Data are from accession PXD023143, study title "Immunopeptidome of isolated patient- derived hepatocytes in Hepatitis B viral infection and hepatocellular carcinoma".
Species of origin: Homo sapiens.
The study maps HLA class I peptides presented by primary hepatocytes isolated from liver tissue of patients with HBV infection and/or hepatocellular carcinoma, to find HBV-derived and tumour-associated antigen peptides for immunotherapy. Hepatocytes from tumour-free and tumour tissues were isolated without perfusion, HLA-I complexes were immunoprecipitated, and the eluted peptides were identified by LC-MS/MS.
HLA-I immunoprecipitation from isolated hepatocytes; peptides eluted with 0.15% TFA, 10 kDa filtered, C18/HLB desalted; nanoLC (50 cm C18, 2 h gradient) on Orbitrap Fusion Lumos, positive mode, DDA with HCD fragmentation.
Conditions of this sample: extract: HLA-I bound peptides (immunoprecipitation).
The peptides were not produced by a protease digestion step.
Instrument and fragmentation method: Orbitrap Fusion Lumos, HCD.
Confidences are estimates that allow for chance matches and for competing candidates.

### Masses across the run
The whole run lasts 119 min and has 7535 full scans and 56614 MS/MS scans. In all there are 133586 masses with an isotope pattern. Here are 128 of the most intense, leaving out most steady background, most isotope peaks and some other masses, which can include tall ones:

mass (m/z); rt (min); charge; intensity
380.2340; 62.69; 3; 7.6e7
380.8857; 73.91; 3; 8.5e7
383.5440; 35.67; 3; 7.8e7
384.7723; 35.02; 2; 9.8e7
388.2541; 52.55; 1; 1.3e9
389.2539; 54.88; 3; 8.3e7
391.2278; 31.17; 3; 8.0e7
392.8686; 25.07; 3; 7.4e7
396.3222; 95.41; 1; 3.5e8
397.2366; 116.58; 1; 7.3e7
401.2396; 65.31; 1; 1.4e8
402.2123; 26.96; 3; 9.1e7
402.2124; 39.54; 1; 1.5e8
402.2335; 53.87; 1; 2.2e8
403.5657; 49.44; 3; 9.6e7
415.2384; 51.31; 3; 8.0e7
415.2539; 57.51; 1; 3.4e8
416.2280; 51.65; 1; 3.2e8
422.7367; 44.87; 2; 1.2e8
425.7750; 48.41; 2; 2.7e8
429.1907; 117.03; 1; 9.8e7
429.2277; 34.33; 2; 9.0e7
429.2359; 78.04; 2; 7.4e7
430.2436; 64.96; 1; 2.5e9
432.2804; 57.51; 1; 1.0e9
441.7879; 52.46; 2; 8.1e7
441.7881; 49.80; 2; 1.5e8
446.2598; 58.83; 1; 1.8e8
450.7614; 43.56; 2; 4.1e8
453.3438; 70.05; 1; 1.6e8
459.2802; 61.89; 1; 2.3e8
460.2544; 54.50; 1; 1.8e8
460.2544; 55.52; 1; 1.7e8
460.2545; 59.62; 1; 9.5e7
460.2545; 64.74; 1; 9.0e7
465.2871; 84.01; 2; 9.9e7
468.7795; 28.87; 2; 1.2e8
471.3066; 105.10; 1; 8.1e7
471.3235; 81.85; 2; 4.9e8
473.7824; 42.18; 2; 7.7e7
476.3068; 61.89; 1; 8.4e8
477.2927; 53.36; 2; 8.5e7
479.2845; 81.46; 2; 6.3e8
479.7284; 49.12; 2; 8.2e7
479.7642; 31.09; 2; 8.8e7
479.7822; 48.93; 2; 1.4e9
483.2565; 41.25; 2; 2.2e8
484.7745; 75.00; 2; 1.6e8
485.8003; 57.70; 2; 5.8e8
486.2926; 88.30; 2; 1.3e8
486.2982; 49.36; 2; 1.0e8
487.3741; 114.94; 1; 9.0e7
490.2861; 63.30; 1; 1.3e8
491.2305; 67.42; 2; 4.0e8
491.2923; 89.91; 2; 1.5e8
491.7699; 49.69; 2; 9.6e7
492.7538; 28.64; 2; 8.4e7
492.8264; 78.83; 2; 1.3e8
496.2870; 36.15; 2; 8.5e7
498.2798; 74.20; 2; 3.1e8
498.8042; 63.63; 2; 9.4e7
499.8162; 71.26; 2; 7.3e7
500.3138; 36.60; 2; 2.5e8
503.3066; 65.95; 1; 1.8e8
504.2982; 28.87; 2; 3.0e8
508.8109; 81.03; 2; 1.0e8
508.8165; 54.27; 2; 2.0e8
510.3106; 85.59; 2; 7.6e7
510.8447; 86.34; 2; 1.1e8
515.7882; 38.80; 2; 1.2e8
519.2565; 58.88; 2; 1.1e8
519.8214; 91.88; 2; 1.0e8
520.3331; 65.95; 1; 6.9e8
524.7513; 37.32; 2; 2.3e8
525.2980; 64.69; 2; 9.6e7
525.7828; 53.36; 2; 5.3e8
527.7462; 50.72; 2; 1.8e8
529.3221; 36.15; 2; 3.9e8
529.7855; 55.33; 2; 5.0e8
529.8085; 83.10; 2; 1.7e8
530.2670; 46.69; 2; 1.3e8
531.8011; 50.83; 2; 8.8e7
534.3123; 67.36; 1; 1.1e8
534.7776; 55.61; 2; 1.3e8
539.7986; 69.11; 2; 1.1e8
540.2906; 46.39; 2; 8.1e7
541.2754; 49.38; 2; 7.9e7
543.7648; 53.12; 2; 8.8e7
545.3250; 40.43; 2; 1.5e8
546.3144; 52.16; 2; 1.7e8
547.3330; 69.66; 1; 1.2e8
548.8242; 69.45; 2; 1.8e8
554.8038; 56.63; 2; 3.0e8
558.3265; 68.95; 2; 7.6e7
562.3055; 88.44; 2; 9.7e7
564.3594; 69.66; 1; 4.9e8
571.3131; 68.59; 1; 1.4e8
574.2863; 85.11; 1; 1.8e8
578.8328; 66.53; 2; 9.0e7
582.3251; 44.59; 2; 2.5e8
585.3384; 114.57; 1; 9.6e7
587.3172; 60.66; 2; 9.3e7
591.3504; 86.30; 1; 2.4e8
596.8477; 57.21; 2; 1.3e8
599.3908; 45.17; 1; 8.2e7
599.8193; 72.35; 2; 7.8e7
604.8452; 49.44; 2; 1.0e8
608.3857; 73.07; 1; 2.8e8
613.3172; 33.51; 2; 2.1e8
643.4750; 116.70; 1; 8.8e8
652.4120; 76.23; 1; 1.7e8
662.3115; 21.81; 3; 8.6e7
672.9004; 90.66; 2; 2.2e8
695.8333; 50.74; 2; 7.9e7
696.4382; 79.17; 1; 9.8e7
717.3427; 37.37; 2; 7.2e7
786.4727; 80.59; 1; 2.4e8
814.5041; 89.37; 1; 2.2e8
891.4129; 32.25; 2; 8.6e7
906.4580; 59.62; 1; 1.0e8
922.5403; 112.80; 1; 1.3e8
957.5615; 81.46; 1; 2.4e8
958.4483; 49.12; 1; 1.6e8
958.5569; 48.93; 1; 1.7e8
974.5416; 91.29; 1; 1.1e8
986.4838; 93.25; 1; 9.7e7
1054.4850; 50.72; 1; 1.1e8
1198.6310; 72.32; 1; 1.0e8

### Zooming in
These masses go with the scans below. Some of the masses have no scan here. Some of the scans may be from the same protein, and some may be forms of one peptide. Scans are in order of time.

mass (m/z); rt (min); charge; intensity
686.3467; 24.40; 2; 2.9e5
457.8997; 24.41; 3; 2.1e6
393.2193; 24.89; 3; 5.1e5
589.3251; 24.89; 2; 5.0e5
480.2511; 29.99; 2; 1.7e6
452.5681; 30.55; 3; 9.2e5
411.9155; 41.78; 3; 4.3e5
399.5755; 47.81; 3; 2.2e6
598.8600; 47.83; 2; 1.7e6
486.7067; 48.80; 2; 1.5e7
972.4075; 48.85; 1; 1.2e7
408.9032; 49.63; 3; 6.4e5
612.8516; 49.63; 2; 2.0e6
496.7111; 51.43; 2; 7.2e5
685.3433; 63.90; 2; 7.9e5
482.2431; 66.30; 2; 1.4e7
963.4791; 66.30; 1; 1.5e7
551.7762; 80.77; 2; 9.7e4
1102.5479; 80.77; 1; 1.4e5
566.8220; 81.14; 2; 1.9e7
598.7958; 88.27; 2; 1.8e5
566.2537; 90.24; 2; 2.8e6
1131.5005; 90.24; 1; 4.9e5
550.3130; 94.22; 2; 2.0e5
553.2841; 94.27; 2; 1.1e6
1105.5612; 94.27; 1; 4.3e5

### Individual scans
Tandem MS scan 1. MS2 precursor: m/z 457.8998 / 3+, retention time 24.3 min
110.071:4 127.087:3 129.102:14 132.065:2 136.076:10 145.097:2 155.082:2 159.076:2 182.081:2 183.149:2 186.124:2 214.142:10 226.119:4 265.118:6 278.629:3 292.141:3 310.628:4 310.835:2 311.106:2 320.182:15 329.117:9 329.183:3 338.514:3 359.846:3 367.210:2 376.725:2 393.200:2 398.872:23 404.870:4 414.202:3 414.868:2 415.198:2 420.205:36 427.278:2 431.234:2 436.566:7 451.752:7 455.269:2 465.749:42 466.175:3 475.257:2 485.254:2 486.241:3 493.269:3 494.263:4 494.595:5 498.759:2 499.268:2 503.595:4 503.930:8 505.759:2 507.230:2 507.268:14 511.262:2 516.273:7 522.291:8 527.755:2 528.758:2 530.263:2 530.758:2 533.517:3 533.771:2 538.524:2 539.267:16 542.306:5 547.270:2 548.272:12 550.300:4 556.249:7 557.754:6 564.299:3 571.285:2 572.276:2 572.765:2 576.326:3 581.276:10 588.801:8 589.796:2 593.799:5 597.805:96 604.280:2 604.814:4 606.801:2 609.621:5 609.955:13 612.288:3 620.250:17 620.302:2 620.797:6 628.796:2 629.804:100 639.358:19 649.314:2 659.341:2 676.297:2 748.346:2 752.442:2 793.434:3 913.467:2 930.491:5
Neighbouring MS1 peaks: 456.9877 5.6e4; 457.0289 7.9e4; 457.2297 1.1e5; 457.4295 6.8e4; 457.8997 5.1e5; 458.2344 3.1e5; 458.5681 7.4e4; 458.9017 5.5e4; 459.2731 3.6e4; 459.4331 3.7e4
Match: IPQREKPGHM(+15.99)Y (0.99)
Ions assigned: 110.071 -> Imm-H, 136.076 -> Imm-Y, 182.081 -> y1+, 183.149 -> a2+, 265.118 -> y2-CH4SO+, 278.629 -> y5-CH4SO++, 292.141 -> int. PGH, 310.628 -> y5++, 311.106 -> y2-H2O+, 329.117 -> y2+, 376.725 -> b6++, 420.205 -> y10+++, 436.566 -> prec-CH4SO+++, 466.175 -> y3+, 511.262 -> int. PQRE, 522.291 -> b9++, 542.306 -> int. QREK, 556.249 -> y5-CH4SO+, 572.276 -> y9-H2O++, 572.765 -> y9-NH3++, 581.276 -> y9++, 597.805 -> y10-CH4SO++, 620.250 -> y5+, 620.797 -> y10-H2O++, 629.804 -> y10++, 639.358 -> int. PQREK, 748.346 -> y6+, 752.442 -> b6+

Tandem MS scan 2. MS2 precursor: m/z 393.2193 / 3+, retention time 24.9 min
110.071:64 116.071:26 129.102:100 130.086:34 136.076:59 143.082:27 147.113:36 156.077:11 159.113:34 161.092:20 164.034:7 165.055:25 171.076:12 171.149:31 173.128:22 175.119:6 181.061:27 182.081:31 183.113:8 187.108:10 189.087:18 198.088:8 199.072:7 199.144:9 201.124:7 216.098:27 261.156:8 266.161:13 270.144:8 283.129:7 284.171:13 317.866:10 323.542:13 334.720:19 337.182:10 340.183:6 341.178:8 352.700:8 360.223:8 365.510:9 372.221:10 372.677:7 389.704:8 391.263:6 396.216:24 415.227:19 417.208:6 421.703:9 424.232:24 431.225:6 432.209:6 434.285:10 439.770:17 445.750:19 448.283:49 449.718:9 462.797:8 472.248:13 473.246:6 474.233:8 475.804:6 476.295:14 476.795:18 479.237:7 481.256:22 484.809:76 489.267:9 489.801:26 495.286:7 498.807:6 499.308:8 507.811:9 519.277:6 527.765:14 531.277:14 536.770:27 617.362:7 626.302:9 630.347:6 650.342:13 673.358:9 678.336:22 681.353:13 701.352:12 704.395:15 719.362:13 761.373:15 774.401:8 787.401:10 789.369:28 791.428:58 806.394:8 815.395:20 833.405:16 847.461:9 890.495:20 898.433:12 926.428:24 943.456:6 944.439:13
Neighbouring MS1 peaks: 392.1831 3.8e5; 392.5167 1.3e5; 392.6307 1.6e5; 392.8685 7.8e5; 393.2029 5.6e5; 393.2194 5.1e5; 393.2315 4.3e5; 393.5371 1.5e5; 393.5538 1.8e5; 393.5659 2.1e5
Match: STVVSSKEVNK (0.99)
Ions assigned: 129.102 -> y1-H2O+, 130.086 -> y1-NH3+, 147.113 -> y1+, 161.092 -> a2+, 171.076 -> b2-H2O+, 189.087 -> b2+, 261.156 -> y2+, 270.144 -> b3-H2O+, 352.700 -> y6++, 360.223 -> y3+, 396.216 -> y7++, 445.750 -> y8++, 489.267 -> y4+, 495.286 -> y9++, 617.362 -> y5+, 704.395 -> y6+, 774.401 -> y7-NH3+, 791.428 -> y7+, 890.495 -> y8+

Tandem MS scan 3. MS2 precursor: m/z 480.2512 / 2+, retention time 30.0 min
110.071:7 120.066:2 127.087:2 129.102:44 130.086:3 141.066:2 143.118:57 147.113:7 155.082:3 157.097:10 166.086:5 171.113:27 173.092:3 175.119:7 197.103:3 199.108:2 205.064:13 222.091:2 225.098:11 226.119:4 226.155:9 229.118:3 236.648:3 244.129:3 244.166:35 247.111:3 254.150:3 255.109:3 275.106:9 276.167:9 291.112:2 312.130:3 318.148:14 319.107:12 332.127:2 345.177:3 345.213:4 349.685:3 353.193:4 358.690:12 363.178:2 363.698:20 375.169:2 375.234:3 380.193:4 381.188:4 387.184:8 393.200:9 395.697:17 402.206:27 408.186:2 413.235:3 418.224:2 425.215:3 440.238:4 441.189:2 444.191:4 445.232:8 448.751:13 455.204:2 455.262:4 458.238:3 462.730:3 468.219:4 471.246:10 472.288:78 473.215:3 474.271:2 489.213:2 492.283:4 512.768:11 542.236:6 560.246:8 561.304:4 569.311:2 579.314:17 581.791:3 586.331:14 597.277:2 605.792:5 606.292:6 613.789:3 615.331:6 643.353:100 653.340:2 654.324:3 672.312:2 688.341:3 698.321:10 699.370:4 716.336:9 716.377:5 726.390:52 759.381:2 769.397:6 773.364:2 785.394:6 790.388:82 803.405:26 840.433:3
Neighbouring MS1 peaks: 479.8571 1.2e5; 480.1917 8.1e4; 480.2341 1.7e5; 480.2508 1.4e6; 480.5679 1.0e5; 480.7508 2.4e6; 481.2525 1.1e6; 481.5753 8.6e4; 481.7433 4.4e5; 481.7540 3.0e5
Match: GVSHSFTPK (0.99)
Ions assigned: 110.071 -> Imm-H, 129.102 -> a2+, 130.086 -> y1-NH3+, 147.113 -> y1+, 157.097 -> b2+, 226.119 -> b3-H2O+, 226.155 -> y2-H2O+, 244.129 -> b3+, 244.166 -> y2+, 312.130 -> int. SHS, 345.213 -> y3+, 349.685 -> y6-H2O++, 353.193 -> a4+, 358.690 -> y6++, 363.178 -> b4-H2O+, 381.188 -> b4+, 393.200 -> y7-H2O++, 402.206 -> y7++, 468.219 -> b5+, 471.246 -> prec-H2O++, 473.215 -> int. HSFT, 474.271 -> y4-H2O+, 492.283 -> y4+, 561.304 -> y5-H2O+, 579.314 -> y5+, 597.277 -> b6-H2O+, 688.341 -> a7+, 698.321 -> b7-H2O+, 716.336 -> b7+, 716.377 -> y6+, 785.394 -> y7-H2O+, 803.405 -> y7+
Likely co-fragmented peptide: AVM(+15.99)GNPVTR (2+), giving 171.113 -> b2+, 175.119 -> y1+, 276.167 -> y2+, 318.148 -> b3+, 375.169 -> b4+, 375.234 -> y3+, 472.288 -> y4+, 489.213 -> b5+, 586.331 -> y5+, 643.353 -> y6+, 790.388 -> y7+

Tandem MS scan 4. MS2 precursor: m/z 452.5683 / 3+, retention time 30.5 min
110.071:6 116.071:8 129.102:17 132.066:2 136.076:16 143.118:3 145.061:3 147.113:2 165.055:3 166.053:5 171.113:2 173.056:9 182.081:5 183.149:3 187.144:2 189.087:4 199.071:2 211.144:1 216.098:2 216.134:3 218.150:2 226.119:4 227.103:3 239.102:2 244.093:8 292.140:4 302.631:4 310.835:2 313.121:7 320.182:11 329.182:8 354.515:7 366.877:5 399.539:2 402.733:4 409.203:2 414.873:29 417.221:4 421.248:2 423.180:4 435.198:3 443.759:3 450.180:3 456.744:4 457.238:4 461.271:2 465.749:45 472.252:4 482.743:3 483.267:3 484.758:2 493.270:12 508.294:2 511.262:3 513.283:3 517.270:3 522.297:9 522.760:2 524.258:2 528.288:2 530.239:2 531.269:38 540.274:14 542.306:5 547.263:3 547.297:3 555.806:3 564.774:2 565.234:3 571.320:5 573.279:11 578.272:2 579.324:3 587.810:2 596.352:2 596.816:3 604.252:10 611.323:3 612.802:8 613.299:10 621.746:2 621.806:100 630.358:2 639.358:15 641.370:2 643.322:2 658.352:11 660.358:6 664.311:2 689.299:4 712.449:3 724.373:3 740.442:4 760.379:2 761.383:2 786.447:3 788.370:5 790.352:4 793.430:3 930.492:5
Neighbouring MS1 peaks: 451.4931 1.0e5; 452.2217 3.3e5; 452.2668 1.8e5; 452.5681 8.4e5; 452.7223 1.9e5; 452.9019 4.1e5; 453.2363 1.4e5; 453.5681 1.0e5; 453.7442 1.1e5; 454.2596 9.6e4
Relative to scan 1, this peptide measures about 15.99 Da lighter. The peaks in common include scan 1's y1+. Shifted by that mass, divided by the ion's charge: scan 1's y2+ to 313.121, y3+ to 450.180, y5+ to 604.252, y5++ to 302.631, y9++ to 573.279.
Match: IPQREKPGHMY (0.99)
Ions assigned: 110.071 -> Imm-H, 136.076 -> Imm-Y, 182.081 -> y1+, 183.149 -> a2+, 211.144 -> b2+, 292.140 -> int. PGH, 302.631 -> y5++, 313.121 -> y2+, 414.873 -> y10+++, 423.180 -> int. PGHM, 450.180 -> y3+, 511.262 -> int. PQRE, 513.283 -> b9-H2O++, 542.306 -> int. QREK, 573.279 -> y9++, 587.810 -> b10++, 604.252 -> y5+, 612.802 -> y10-H2O++, 613.299 -> y10-H2O++ 13C, 621.806 -> y10++, 639.358 -> int. PQREK

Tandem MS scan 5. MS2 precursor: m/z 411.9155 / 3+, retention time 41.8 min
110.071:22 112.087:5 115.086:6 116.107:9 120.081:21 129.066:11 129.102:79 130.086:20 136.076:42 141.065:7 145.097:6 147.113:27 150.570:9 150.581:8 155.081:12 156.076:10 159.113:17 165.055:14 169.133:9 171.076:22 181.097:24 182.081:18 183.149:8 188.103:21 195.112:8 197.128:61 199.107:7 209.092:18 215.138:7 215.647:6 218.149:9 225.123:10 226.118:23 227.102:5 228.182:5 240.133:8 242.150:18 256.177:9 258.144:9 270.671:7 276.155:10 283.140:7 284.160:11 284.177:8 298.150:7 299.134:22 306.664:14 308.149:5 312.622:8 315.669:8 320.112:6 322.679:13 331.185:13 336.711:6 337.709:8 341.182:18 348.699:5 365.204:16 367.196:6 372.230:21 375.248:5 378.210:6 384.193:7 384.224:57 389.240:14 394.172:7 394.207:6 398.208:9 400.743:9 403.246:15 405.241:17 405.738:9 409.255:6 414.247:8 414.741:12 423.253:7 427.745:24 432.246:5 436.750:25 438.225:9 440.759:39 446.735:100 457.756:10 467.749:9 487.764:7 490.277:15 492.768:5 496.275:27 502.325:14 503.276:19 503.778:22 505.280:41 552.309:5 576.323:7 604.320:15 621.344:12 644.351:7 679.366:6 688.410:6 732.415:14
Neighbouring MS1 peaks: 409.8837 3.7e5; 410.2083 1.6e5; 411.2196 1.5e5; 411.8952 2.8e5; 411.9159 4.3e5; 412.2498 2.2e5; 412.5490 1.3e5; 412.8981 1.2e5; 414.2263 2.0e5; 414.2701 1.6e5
Match: RVFSNKLLEK (0.90)
Ions assigned: 112.087 -> Imm-R-NH3, 120.081 -> b2-NH3++, 129.102 -> y1-H2O+, 130.086 -> y1-NH3+, 147.113 -> y1+, 228.182 -> a2+, 256.177 -> b2+, 258.144 -> y2-H2O+, 276.155 -> y2+, 375.248 -> a3+, 389.240 -> y3+, 403.246 -> b3+, 414.247 -> b7-H2O++, 414.741 -> b7-NH3++, 423.253 -> b7++, 490.277 -> b4+, 502.325 -> y4+, 576.323 -> a5+, 604.320 -> b5+, 732.415 -> b6+

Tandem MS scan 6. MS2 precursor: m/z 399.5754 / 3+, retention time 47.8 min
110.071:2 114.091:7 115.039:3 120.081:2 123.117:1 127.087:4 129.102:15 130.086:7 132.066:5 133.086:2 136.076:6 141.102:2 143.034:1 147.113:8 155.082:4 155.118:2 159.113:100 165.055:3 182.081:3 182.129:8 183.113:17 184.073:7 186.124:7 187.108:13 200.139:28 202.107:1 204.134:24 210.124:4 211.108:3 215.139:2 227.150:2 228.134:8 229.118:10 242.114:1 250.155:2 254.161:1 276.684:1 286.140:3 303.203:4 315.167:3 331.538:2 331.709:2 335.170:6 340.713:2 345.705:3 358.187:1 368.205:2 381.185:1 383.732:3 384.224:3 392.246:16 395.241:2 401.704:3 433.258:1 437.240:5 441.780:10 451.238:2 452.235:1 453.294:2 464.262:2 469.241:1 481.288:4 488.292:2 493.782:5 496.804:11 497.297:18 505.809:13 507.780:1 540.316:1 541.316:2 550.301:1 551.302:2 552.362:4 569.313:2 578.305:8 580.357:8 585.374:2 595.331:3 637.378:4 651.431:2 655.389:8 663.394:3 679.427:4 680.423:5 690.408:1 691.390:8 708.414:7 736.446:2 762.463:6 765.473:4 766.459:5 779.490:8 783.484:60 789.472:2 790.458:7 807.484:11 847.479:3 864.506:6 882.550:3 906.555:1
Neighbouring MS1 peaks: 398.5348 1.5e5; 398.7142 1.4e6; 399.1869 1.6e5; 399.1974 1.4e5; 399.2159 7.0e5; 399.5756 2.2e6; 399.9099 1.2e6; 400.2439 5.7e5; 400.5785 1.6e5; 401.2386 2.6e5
Match: SVQVPRNLVGK (0.99)
Ions assigned: 129.102 -> y1-H2O+, 130.086 -> y1-NH3+, 147.113 -> y1+, 159.113 -> a2+, 186.124 -> y2-H2O+, 187.108 -> b2+, 200.139 -> int. VQ-CO, 204.134 -> y2+, 228.134 -> int. VQ, 254.161 -> int. PR, 303.203 -> y3+, 315.167 -> b3+, 368.205 -> int. PRN, 383.732 -> y7-NH3++, 384.224 -> int. NLVG, 392.246 -> y7++, 441.780 -> y8++, 481.288 -> int. QVPR, 488.292 -> b9-H2O++, 497.297 -> b9++, 505.809 -> y9++, 580.357 -> int. PRNLV, 637.378 -> int. PRNLVG, 766.459 -> y7-NH3+, 783.484 -> y7+, 882.550 -> y8+

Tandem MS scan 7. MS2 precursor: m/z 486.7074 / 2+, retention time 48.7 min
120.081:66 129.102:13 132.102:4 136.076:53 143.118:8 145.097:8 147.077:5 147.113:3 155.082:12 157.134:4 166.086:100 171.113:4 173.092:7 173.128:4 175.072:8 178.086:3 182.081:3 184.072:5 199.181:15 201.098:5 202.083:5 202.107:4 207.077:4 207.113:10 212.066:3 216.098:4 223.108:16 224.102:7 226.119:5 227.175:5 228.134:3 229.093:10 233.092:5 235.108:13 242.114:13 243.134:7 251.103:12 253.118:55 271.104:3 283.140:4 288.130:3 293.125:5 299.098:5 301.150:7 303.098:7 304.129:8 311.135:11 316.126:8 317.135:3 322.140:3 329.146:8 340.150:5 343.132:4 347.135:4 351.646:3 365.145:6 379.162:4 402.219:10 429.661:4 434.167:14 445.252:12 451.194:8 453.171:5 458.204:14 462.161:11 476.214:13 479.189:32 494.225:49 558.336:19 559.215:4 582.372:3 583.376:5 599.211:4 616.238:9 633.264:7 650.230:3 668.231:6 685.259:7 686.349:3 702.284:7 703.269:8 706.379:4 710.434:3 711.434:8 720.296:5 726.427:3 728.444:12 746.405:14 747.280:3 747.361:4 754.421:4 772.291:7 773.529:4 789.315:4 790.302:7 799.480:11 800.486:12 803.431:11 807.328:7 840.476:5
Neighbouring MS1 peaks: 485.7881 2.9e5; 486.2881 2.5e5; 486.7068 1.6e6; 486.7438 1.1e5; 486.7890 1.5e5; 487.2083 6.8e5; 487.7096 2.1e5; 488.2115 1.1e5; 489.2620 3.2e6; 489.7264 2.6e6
Match: YSNNPGSSF (0.99)
Ions assigned: 120.081 -> Imm-F, 136.076 -> Imm-Y, 147.077 -> int. SS-CO, 155.082 -> int. PG, 166.086 -> y1+, 175.072 -> int. SS, 184.072 -> int. SN-H2O, 201.098 -> int. NN-CO, 202.083 -> int. SN, 223.108 -> a2+, 224.102 -> int. PGS-H2O, 229.093 -> int. NN, 233.092 -> b2-H2O+, 235.108 -> y2-H2O+, 242.114 -> int. PGS, 251.103 -> b2+, 253.118 -> y2+, 316.126 -> int. SNN, 322.140 -> y3-H2O+, 329.146 -> int. PGSS, 340.150 -> y3+, 347.135 -> b3-H2O+, 365.145 -> b3+, 379.162 -> y4-H2O+, 451.194 -> a4+, 462.161 -> b4-NH3+, 476.214 -> y5-H2O+, 479.189 -> b4+, 494.225 -> y5+, 559.215 -> b5-NH3+, 616.238 -> b6-NH3+, 633.264 -> b6+, 702.284 -> b7-H2O+, 703.269 -> b7-NH3+, 720.296 -> b7+, 789.315 -> b8-H2O+, 790.302 -> b8-NH3+, 807.328 -> b8+
Likely co-fragmented peptide: ATAGIIGVNR (2+), giving 173.092 -> b2+, 301.150 -> b4+, 445.252 -> y4+, 558.336 -> y5+, 728.444 -> y7+, 799.480 -> y8+

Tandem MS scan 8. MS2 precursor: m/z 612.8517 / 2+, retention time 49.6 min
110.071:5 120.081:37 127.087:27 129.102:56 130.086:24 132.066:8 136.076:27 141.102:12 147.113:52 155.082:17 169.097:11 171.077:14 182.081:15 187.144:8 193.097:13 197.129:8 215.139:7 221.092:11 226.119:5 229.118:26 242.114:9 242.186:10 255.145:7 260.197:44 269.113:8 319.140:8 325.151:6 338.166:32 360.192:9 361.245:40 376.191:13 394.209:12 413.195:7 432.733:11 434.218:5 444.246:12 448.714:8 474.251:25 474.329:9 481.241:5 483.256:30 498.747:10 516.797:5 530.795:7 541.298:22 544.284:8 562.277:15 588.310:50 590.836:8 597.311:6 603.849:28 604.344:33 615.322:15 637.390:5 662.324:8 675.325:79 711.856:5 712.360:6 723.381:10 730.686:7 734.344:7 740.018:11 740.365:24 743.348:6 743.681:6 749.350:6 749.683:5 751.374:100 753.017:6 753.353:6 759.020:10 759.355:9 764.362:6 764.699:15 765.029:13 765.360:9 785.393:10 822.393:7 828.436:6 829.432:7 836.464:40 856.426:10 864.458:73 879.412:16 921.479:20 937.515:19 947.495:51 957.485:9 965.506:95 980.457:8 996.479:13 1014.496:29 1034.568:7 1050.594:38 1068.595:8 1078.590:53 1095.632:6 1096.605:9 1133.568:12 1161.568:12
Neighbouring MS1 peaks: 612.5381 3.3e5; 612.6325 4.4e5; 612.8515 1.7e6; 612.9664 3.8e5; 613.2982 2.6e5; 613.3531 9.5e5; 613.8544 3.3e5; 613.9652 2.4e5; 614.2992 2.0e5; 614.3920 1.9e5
Match: RTSGSVYITLK (0.99)
Ions assigned: 129.102 -> y1-H2O+, 130.086 -> y1-NH3+, 136.076 -> Imm-Y, 147.113 -> y1+, 187.144 -> int. IT-CO, 197.129 -> int. IT-H2O, 215.139 -> int. IT, 242.186 -> y2-H2O+, 260.197 -> y2+, 361.245 -> y3+, 376.191 -> b7++, 432.733 -> b8++, 474.251 -> b9-H2O++, 474.329 -> y4+, 483.256 -> b9++, 530.795 -> b10-H2O++, 588.310 -> b6+, 603.849 -> prec-H2O++, 604.344 -> prec-NH3++, 637.390 -> y5+, 723.381 -> a7+, 734.344 -> b7-NH3+, 751.374 -> b7+, 836.464 -> a8+, 864.458 -> b8+, 937.515 -> a9+, 947.495 -> b9-H2O+, 965.506 -> b9+, 1050.594 -> a10+, 1068.595 -> y10+, 1078.590 -> b10+

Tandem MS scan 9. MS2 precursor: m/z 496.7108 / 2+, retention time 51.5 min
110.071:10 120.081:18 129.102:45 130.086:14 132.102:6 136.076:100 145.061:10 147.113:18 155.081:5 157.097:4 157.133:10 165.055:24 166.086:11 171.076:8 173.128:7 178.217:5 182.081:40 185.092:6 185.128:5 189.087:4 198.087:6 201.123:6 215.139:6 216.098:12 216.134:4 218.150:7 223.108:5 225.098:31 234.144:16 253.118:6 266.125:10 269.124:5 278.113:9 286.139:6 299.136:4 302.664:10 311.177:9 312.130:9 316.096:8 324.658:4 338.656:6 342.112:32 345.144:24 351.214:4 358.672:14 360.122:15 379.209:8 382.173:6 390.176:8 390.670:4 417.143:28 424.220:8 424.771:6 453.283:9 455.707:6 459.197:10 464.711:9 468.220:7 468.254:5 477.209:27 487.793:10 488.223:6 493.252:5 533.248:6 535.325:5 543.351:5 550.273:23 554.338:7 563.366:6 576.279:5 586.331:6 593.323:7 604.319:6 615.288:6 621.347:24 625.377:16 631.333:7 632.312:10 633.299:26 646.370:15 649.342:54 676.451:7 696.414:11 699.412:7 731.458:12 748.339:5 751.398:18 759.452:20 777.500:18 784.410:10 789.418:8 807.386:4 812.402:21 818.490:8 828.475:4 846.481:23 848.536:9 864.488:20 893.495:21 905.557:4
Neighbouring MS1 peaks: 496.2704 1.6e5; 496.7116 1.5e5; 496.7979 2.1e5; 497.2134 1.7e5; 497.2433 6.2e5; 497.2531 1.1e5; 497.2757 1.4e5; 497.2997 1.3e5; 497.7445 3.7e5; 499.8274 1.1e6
Match: (-17.03)-QTM(+15.99)GVSHSF (0.99)
Ions assigned: 110.071 -> Imm-H, 120.081 -> Imm-F, 166.086 -> y1+, 185.092 -> a2+, 253.118 -> y2+, 342.112 -> b3-H2O+, 358.672 -> y7-CH4SO++, 360.122 -> b3+, 390.176 -> y3+, 390.670 -> y7++, 417.143 -> b4+, 459.197 -> y4-H2O+, 464.711 -> prec-CH4SO++, 477.209 -> y4+, 576.279 -> y5+, 615.288 -> y6-H2O+, 633.299 -> y6+
Likely co-fragmented peptide: SGATIRIFK (2+), giving 145.061 -> b2+, 147.113 -> y1+, 216.098 -> b3+, 563.366 -> y4+, 586.331 -> b6+, 676.451 -> y5+, 699.412 -> b7+, 777.500 -> y6+, 846.481 -> b8+, 848.536 -> y7+, 905.557 -> y8+

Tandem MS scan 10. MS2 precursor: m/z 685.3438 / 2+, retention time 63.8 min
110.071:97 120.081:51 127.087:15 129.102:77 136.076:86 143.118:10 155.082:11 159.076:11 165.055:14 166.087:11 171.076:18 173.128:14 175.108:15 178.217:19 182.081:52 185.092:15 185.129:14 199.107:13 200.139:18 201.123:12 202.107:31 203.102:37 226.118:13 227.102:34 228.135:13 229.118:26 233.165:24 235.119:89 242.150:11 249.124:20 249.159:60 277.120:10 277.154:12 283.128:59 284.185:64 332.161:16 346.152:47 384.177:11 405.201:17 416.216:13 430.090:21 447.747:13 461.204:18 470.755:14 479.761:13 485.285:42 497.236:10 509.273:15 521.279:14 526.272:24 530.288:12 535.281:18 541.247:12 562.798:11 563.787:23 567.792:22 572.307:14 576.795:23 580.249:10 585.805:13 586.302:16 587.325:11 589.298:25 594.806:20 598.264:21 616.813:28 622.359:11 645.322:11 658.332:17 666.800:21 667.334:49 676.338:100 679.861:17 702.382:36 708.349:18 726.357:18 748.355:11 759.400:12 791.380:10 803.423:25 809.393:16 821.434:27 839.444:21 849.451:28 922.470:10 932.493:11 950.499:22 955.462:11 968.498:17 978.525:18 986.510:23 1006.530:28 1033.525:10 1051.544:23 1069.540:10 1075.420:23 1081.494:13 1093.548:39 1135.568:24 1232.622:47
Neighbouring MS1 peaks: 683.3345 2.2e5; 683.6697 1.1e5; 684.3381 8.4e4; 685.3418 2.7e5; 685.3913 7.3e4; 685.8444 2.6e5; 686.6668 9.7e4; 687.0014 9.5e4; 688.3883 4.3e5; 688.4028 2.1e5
Match: HPEYAKIFTTY (0.99)
Ions assigned: 110.071 -> Imm-H, 120.081 -> Imm-F, 136.076 -> Imm-Y, 182.081 -> y1+, 235.119 -> b2+, 283.128 -> y2+, 346.152 -> b3-H2O+, 384.177 -> y3+, 461.204 -> int. PEYA, 535.281 -> b9-H2O++, 580.249 -> b5-H2O+, 585.805 -> b10-H2O++, 586.302 -> b10-H2O++ 13C, 589.298 -> int. PEYAK, 594.806 -> b10++, 598.264 -> b5+, 616.813 -> y10++, 676.338 -> prec-H2O++, 702.382 -> int. PEYAKI, 708.349 -> b6-H2O+, 726.357 -> b6+, 821.434 -> b7-H2O+, 839.444 -> b7+, 968.498 -> b8-H2O+, 986.510 -> b8+, 1006.530 -> y8+, 1069.540 -> b9-H2O+, 1135.568 -> y9+, 1232.622 -> y10+

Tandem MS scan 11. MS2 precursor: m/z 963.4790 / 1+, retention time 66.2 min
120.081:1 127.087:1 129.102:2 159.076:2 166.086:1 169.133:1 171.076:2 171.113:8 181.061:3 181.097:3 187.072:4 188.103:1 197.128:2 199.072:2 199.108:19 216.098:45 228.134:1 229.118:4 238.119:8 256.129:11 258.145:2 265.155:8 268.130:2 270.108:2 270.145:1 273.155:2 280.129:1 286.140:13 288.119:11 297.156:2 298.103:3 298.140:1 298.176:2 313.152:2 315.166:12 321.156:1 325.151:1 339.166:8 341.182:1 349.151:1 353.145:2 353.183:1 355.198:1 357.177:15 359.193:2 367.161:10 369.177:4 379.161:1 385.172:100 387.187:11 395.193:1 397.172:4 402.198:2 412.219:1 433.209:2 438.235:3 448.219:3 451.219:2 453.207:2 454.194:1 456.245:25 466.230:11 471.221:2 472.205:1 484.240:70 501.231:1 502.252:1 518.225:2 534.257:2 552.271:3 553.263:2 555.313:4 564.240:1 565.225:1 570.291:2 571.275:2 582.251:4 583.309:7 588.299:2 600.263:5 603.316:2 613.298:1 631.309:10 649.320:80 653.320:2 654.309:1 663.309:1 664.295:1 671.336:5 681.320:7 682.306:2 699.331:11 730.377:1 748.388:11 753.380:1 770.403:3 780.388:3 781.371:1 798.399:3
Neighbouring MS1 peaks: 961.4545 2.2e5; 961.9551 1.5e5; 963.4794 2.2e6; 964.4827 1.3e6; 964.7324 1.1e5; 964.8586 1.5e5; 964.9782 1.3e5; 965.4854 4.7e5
Match: SQVPTGEVF (0.99)
Ions assigned: 120.081 -> Imm-F, 166.086 -> y1+, 188.103 -> a2+, 216.098 -> b2+, 238.119 -> int. PTG-H2O, 256.129 -> int. PTG, 265.155 -> y2+, 268.130 -> int. GEV-H2O, 270.108 -> int. TGE-H2O, 286.140 -> int. GEV, 288.119 -> int. TGE, 298.176 -> int. VPT, 315.166 -> b3+, 355.198 -> int. VPTG, 385.172 -> int. PTGE, 387.187 -> int. TGEV, 395.193 -> b4-NH3+, 412.219 -> b4+, 433.209 -> y4-H2O+, 451.219 -> y4+, 484.240 -> int. PTGEV, 534.257 -> y5-H2O+, 552.271 -> y5+, 553.263 -> b6-NH3+, 570.291 -> b6+, 631.309 -> y6-H2O+, 649.320 -> y6+, 671.336 -> a7+, 681.320 -> b7-H2O+, 682.306 -> b7-NH3+, 699.331 -> b7+, 730.377 -> y7-H2O+, 748.388 -> y7+, 770.403 -> a8+, 780.388 -> b8-H2O+, 781.371 -> b8-NH3+, 798.399 -> b8+

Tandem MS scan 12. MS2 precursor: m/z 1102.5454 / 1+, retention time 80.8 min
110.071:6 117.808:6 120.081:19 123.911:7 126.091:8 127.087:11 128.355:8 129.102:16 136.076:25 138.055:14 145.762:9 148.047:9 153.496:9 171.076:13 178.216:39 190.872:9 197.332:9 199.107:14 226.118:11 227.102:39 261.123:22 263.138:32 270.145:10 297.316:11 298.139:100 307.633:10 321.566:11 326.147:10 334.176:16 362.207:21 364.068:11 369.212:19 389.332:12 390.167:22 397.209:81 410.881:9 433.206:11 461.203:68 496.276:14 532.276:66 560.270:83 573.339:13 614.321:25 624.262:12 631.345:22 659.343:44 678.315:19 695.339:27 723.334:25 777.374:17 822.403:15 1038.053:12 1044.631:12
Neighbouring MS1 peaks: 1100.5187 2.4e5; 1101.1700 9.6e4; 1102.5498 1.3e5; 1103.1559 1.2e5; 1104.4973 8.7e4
Match: YPEAVYVVY (0.98)
Ions assigned: 136.076 -> Imm-Y, 261.123 -> b2+, 263.138 -> y2-H2O+, 298.139 -> int. PEA, 334.176 -> int. AVY, 362.207 -> y3-H2O+, 390.167 -> b3+, 397.209 -> int. PEAV, 433.206 -> a4+, 461.203 -> b4+, 532.276 -> a5+, 560.270 -> b5+, 659.343 -> int. PEAVYV, 695.339 -> a6+, 723.334 -> b6+, 822.403 -> b7+

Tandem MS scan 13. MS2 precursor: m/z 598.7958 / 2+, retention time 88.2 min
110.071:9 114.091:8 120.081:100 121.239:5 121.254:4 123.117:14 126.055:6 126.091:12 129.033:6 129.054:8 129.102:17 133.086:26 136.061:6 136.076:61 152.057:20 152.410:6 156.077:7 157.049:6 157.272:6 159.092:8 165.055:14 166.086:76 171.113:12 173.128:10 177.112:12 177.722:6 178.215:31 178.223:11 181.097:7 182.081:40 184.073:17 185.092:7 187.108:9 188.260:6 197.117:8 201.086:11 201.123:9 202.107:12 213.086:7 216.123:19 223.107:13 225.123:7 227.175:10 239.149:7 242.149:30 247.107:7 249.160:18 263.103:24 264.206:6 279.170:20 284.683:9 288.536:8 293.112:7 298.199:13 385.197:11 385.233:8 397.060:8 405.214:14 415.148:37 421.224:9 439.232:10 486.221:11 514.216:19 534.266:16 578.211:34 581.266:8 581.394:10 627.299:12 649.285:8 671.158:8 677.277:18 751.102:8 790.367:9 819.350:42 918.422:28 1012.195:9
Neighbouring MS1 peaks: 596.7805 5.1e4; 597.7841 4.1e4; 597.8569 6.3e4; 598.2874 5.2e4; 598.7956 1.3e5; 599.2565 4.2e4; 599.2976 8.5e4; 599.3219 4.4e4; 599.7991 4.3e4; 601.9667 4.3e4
Match: IQYPDSDVLF (0.90)
Ions assigned: 120.081 -> Imm-F, 136.076 -> Imm-Y, 166.086 -> y1+, 225.123 -> b2-NH3+, 242.149 -> b2+, 279.170 -> y2+, 405.214 -> b3+, 415.148 -> int. PDSD, 514.216 -> int. PDSDV, 627.299 -> int. PDSDVL, 819.350 -> b7+, 918.422 -> b8+

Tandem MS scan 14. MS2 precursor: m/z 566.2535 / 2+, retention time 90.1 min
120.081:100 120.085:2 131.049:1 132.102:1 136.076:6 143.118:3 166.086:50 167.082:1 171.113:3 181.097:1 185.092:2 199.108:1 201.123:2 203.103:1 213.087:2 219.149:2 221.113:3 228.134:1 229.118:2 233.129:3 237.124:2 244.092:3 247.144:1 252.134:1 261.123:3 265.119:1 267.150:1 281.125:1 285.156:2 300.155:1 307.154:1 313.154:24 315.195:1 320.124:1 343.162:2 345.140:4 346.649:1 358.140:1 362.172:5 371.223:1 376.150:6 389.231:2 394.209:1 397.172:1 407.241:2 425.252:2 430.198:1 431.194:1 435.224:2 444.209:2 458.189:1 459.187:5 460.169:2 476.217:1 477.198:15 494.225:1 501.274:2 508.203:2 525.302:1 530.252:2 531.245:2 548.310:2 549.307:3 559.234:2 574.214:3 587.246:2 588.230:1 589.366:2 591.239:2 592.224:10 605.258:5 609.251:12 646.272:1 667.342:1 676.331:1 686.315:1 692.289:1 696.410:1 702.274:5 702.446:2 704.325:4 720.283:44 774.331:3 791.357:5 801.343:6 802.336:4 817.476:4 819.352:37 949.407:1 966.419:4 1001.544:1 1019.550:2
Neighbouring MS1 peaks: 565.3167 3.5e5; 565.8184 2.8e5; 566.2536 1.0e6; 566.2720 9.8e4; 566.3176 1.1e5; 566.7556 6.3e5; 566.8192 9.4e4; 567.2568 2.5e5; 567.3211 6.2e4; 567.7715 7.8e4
Match: DPYTDQVFF (0.99)
Ions assigned: 120.081 -> Imm-F, 136.076 -> Imm-Y, 166.086 -> y1+, 185.092 -> a2+, 213.087 -> b2+, 219.149 -> int. VF-CO, 228.134 -> int. QV, 233.129 -> int. PY-CO, 237.124 -> int. YT-CO, 244.092 -> int. DQ, 247.144 -> int. VF, 261.123 -> int. PY, 265.119 -> int. YT, 313.154 -> y2+, 343.162 -> int. DQV, 345.140 -> int. TDQ, 358.140 -> b3-H2O+, 362.172 -> int. PYT, 376.150 -> b3+, 394.209 -> y3-H2O+, 444.209 -> int. TDQV, 459.187 -> b4-H2O+, 477.198 -> b4+, 508.203 -> int. YTDQ, 574.214 -> b5-H2O+, 592.224 -> b5+, 605.258 -> int. PYTDQ, 692.289 -> a6+, 702.274 -> b6-H2O+, 704.325 -> int. PYTDQV, 720.283 -> b6+, 791.357 -> a7+, 801.343 -> b7-H2O+, 819.352 -> b7+, 966.419 -> b8+

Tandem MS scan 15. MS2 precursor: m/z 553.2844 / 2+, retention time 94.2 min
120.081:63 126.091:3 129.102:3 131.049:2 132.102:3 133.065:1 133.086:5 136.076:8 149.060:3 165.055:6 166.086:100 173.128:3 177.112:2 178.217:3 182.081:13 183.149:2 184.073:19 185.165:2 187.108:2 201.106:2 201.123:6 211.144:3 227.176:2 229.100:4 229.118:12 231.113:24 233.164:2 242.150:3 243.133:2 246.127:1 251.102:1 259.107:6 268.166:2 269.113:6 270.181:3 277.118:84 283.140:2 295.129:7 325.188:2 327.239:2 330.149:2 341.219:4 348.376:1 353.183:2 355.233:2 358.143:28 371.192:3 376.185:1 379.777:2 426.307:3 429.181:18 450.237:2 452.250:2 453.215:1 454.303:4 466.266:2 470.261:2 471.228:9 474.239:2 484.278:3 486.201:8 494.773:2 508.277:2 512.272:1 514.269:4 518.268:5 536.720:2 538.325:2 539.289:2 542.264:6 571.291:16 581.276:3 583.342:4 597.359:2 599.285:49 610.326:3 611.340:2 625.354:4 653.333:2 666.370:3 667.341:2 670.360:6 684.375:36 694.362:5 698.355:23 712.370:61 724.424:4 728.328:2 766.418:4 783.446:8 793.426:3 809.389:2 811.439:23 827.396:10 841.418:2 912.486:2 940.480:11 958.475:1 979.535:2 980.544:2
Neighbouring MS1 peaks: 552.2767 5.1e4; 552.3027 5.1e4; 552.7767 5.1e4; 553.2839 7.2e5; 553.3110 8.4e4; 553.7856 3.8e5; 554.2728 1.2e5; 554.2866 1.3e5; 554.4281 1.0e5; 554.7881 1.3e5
Match: LPMEAGLVEF (0.99)
Ions assigned: 120.081 -> Imm-F, 166.086 -> y1+, 183.149 -> a2+, 201.106 -> int. PM-CO, 201.123 -> int. VE-CO, 211.144 -> b2+, 229.100 -> int. PM, 229.118 -> int. VE, 242.150 -> int. AGL, 270.181 -> int. GLV, 277.118 -> y2-H2O+, 295.129 -> y2+, 341.219 -> int. AGLV, 358.143 -> int. PME, 371.192 -> int. EAGL, 376.185 -> y3-H2O+, 429.181 -> int. PMEA, 453.215 -> b4-H2O+, 471.228 -> b4+, 486.201 -> int. PMEAG, 514.269 -> a5+, 542.264 -> b5+, 571.291 -> a6+, 581.276 -> b6-H2O+, 599.285 -> b6+, 684.375 -> a7+, 694.362 -> b7-H2O+, 712.370 -> b7+, 783.446 -> a8+, 793.426 -> b8-H2O+, 811.439 -> b8+, 912.486 -> a9+, 940.480 -> b9+

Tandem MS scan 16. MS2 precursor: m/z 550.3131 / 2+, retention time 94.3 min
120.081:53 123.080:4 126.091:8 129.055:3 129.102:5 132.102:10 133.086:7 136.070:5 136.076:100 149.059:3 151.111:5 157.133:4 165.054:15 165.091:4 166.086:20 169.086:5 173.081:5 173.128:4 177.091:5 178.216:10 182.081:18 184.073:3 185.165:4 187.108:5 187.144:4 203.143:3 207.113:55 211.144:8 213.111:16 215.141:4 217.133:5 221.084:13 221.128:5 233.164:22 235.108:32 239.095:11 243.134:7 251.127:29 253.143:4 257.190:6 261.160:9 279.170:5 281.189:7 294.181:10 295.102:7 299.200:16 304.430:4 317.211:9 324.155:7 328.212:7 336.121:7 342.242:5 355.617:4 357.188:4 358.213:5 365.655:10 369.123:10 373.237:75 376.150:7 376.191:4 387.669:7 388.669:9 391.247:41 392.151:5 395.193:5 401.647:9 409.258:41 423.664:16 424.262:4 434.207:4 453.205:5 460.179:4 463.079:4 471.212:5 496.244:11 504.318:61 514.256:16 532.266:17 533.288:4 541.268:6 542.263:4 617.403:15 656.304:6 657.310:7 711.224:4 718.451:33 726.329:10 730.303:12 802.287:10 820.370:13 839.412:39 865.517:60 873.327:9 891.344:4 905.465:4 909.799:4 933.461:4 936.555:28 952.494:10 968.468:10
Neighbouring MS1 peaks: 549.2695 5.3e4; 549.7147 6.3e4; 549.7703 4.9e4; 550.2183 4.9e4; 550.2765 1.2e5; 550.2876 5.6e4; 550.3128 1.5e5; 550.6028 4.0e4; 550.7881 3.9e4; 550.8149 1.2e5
Match: YAFTLPLFK (0.99)
Ions assigned: 120.081 -> Imm-F, 129.102 -> y1-H2O+, 136.076 -> Imm-Y, 207.113 -> a2+, 235.108 -> b2+, 294.181 -> y2+, 358.213 -> int. PLF, 424.262 -> y7-H2O++, 504.318 -> y4+, 617.403 -> y5+, 718.451 -> y6+, 865.517 -> y7+, 936.555 -> y8+

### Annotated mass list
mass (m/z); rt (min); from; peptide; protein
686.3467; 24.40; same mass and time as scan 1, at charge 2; IPQREKPGHM(+15.99)Y; MS4A7
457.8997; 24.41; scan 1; IPQREKPGHM(+15.99)Y; MS4A7
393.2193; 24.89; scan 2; STVVSSKEVNK; SRP14
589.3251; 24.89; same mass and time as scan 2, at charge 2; STVVSSKEVNK; SRP14
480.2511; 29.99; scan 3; GVSHSFTPK; MS4A7
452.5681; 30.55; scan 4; IPQREKPGHMY; MS4A7
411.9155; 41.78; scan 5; RVFSNKLLEK; CYP7B1
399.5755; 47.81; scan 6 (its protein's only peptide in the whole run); SVQVPRNLVGK; FXR2 (rests on one peptide)
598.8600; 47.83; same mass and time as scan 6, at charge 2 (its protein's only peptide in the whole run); SVQVPRNLVGK; FXR2 (rests on one peptide)
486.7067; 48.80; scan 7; YSNNPGSSF; MS4A7
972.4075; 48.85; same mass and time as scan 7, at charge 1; YSNNPGSSF; MS4A7
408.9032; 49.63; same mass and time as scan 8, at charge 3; RTSGSVYITLK; SRP14
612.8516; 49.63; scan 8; RTSGSVYITLK; SRP14
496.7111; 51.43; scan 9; (-17.03)-QTM(+15.99)GVSHSF; MS4A7
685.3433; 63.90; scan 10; HPEYAKIFTTY; LPCAT2
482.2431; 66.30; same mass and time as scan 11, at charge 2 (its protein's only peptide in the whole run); SQVPTGEVF; CFHR1 (or a close relative) (rests on one peptide)
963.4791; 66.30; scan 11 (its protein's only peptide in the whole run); SQVPTGEVF; CFHR1 (or a close relative) (rests on one peptide)
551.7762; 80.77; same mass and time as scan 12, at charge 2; YPEAVYVVY; ALG11
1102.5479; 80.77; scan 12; YPEAVYVVY; ALG11
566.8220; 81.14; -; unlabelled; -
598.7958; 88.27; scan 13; IQYPDSDVLF; CYP7B1
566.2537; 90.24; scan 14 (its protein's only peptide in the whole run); DPYTDQVFF; GJA4 (rests on one peptide)
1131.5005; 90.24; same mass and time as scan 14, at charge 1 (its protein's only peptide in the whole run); DPYTDQVFF; GJA4 (rests on one peptide)
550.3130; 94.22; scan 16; YAFTLPLFK; ALG11
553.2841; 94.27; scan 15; LPMEAGLVEF; LPCAT2
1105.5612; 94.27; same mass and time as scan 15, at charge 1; LPMEAGLVEF; LPCAT2

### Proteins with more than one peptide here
- Scans 1, 3, 4, 7 and 9: 4 peptides of Membrane-spanning 4-domains subfamily A member 7 (MS4A7, Q9GZW8). These scans cover residues 6-17, 21-31 and 211-219 of its 240 residues.
- Scans 2 and 8: 2 peptides of Signal recognition particle 14 kDa protein (SRP14, P37108). These scans cover residues 21-31 and 68-78 of its 136 residues.
- Scans 5 and 13: 2 peptides of Cytochrome P450 7B1 (CYP7B1, O75881). These scans cover residues 112-121 and 491-500 of its 506 residues.
- Scans 10 and 15: 2 peptides of Lysophosphatidylcholine acyltransferase 2 (LPCAT2, Q7L5N7). These scans cover residues 337-346 and 493-503 of its 544 residues.
- Scans 12 and 16: 2 peptides of GDP-Man:Man(3)GlcNAc(2)-PP-Dol alpha-1,2-mannosyltransferase (ALG11, Q2TAA5). These scans cover residues 93-101 and 178-186 of its 492 residues.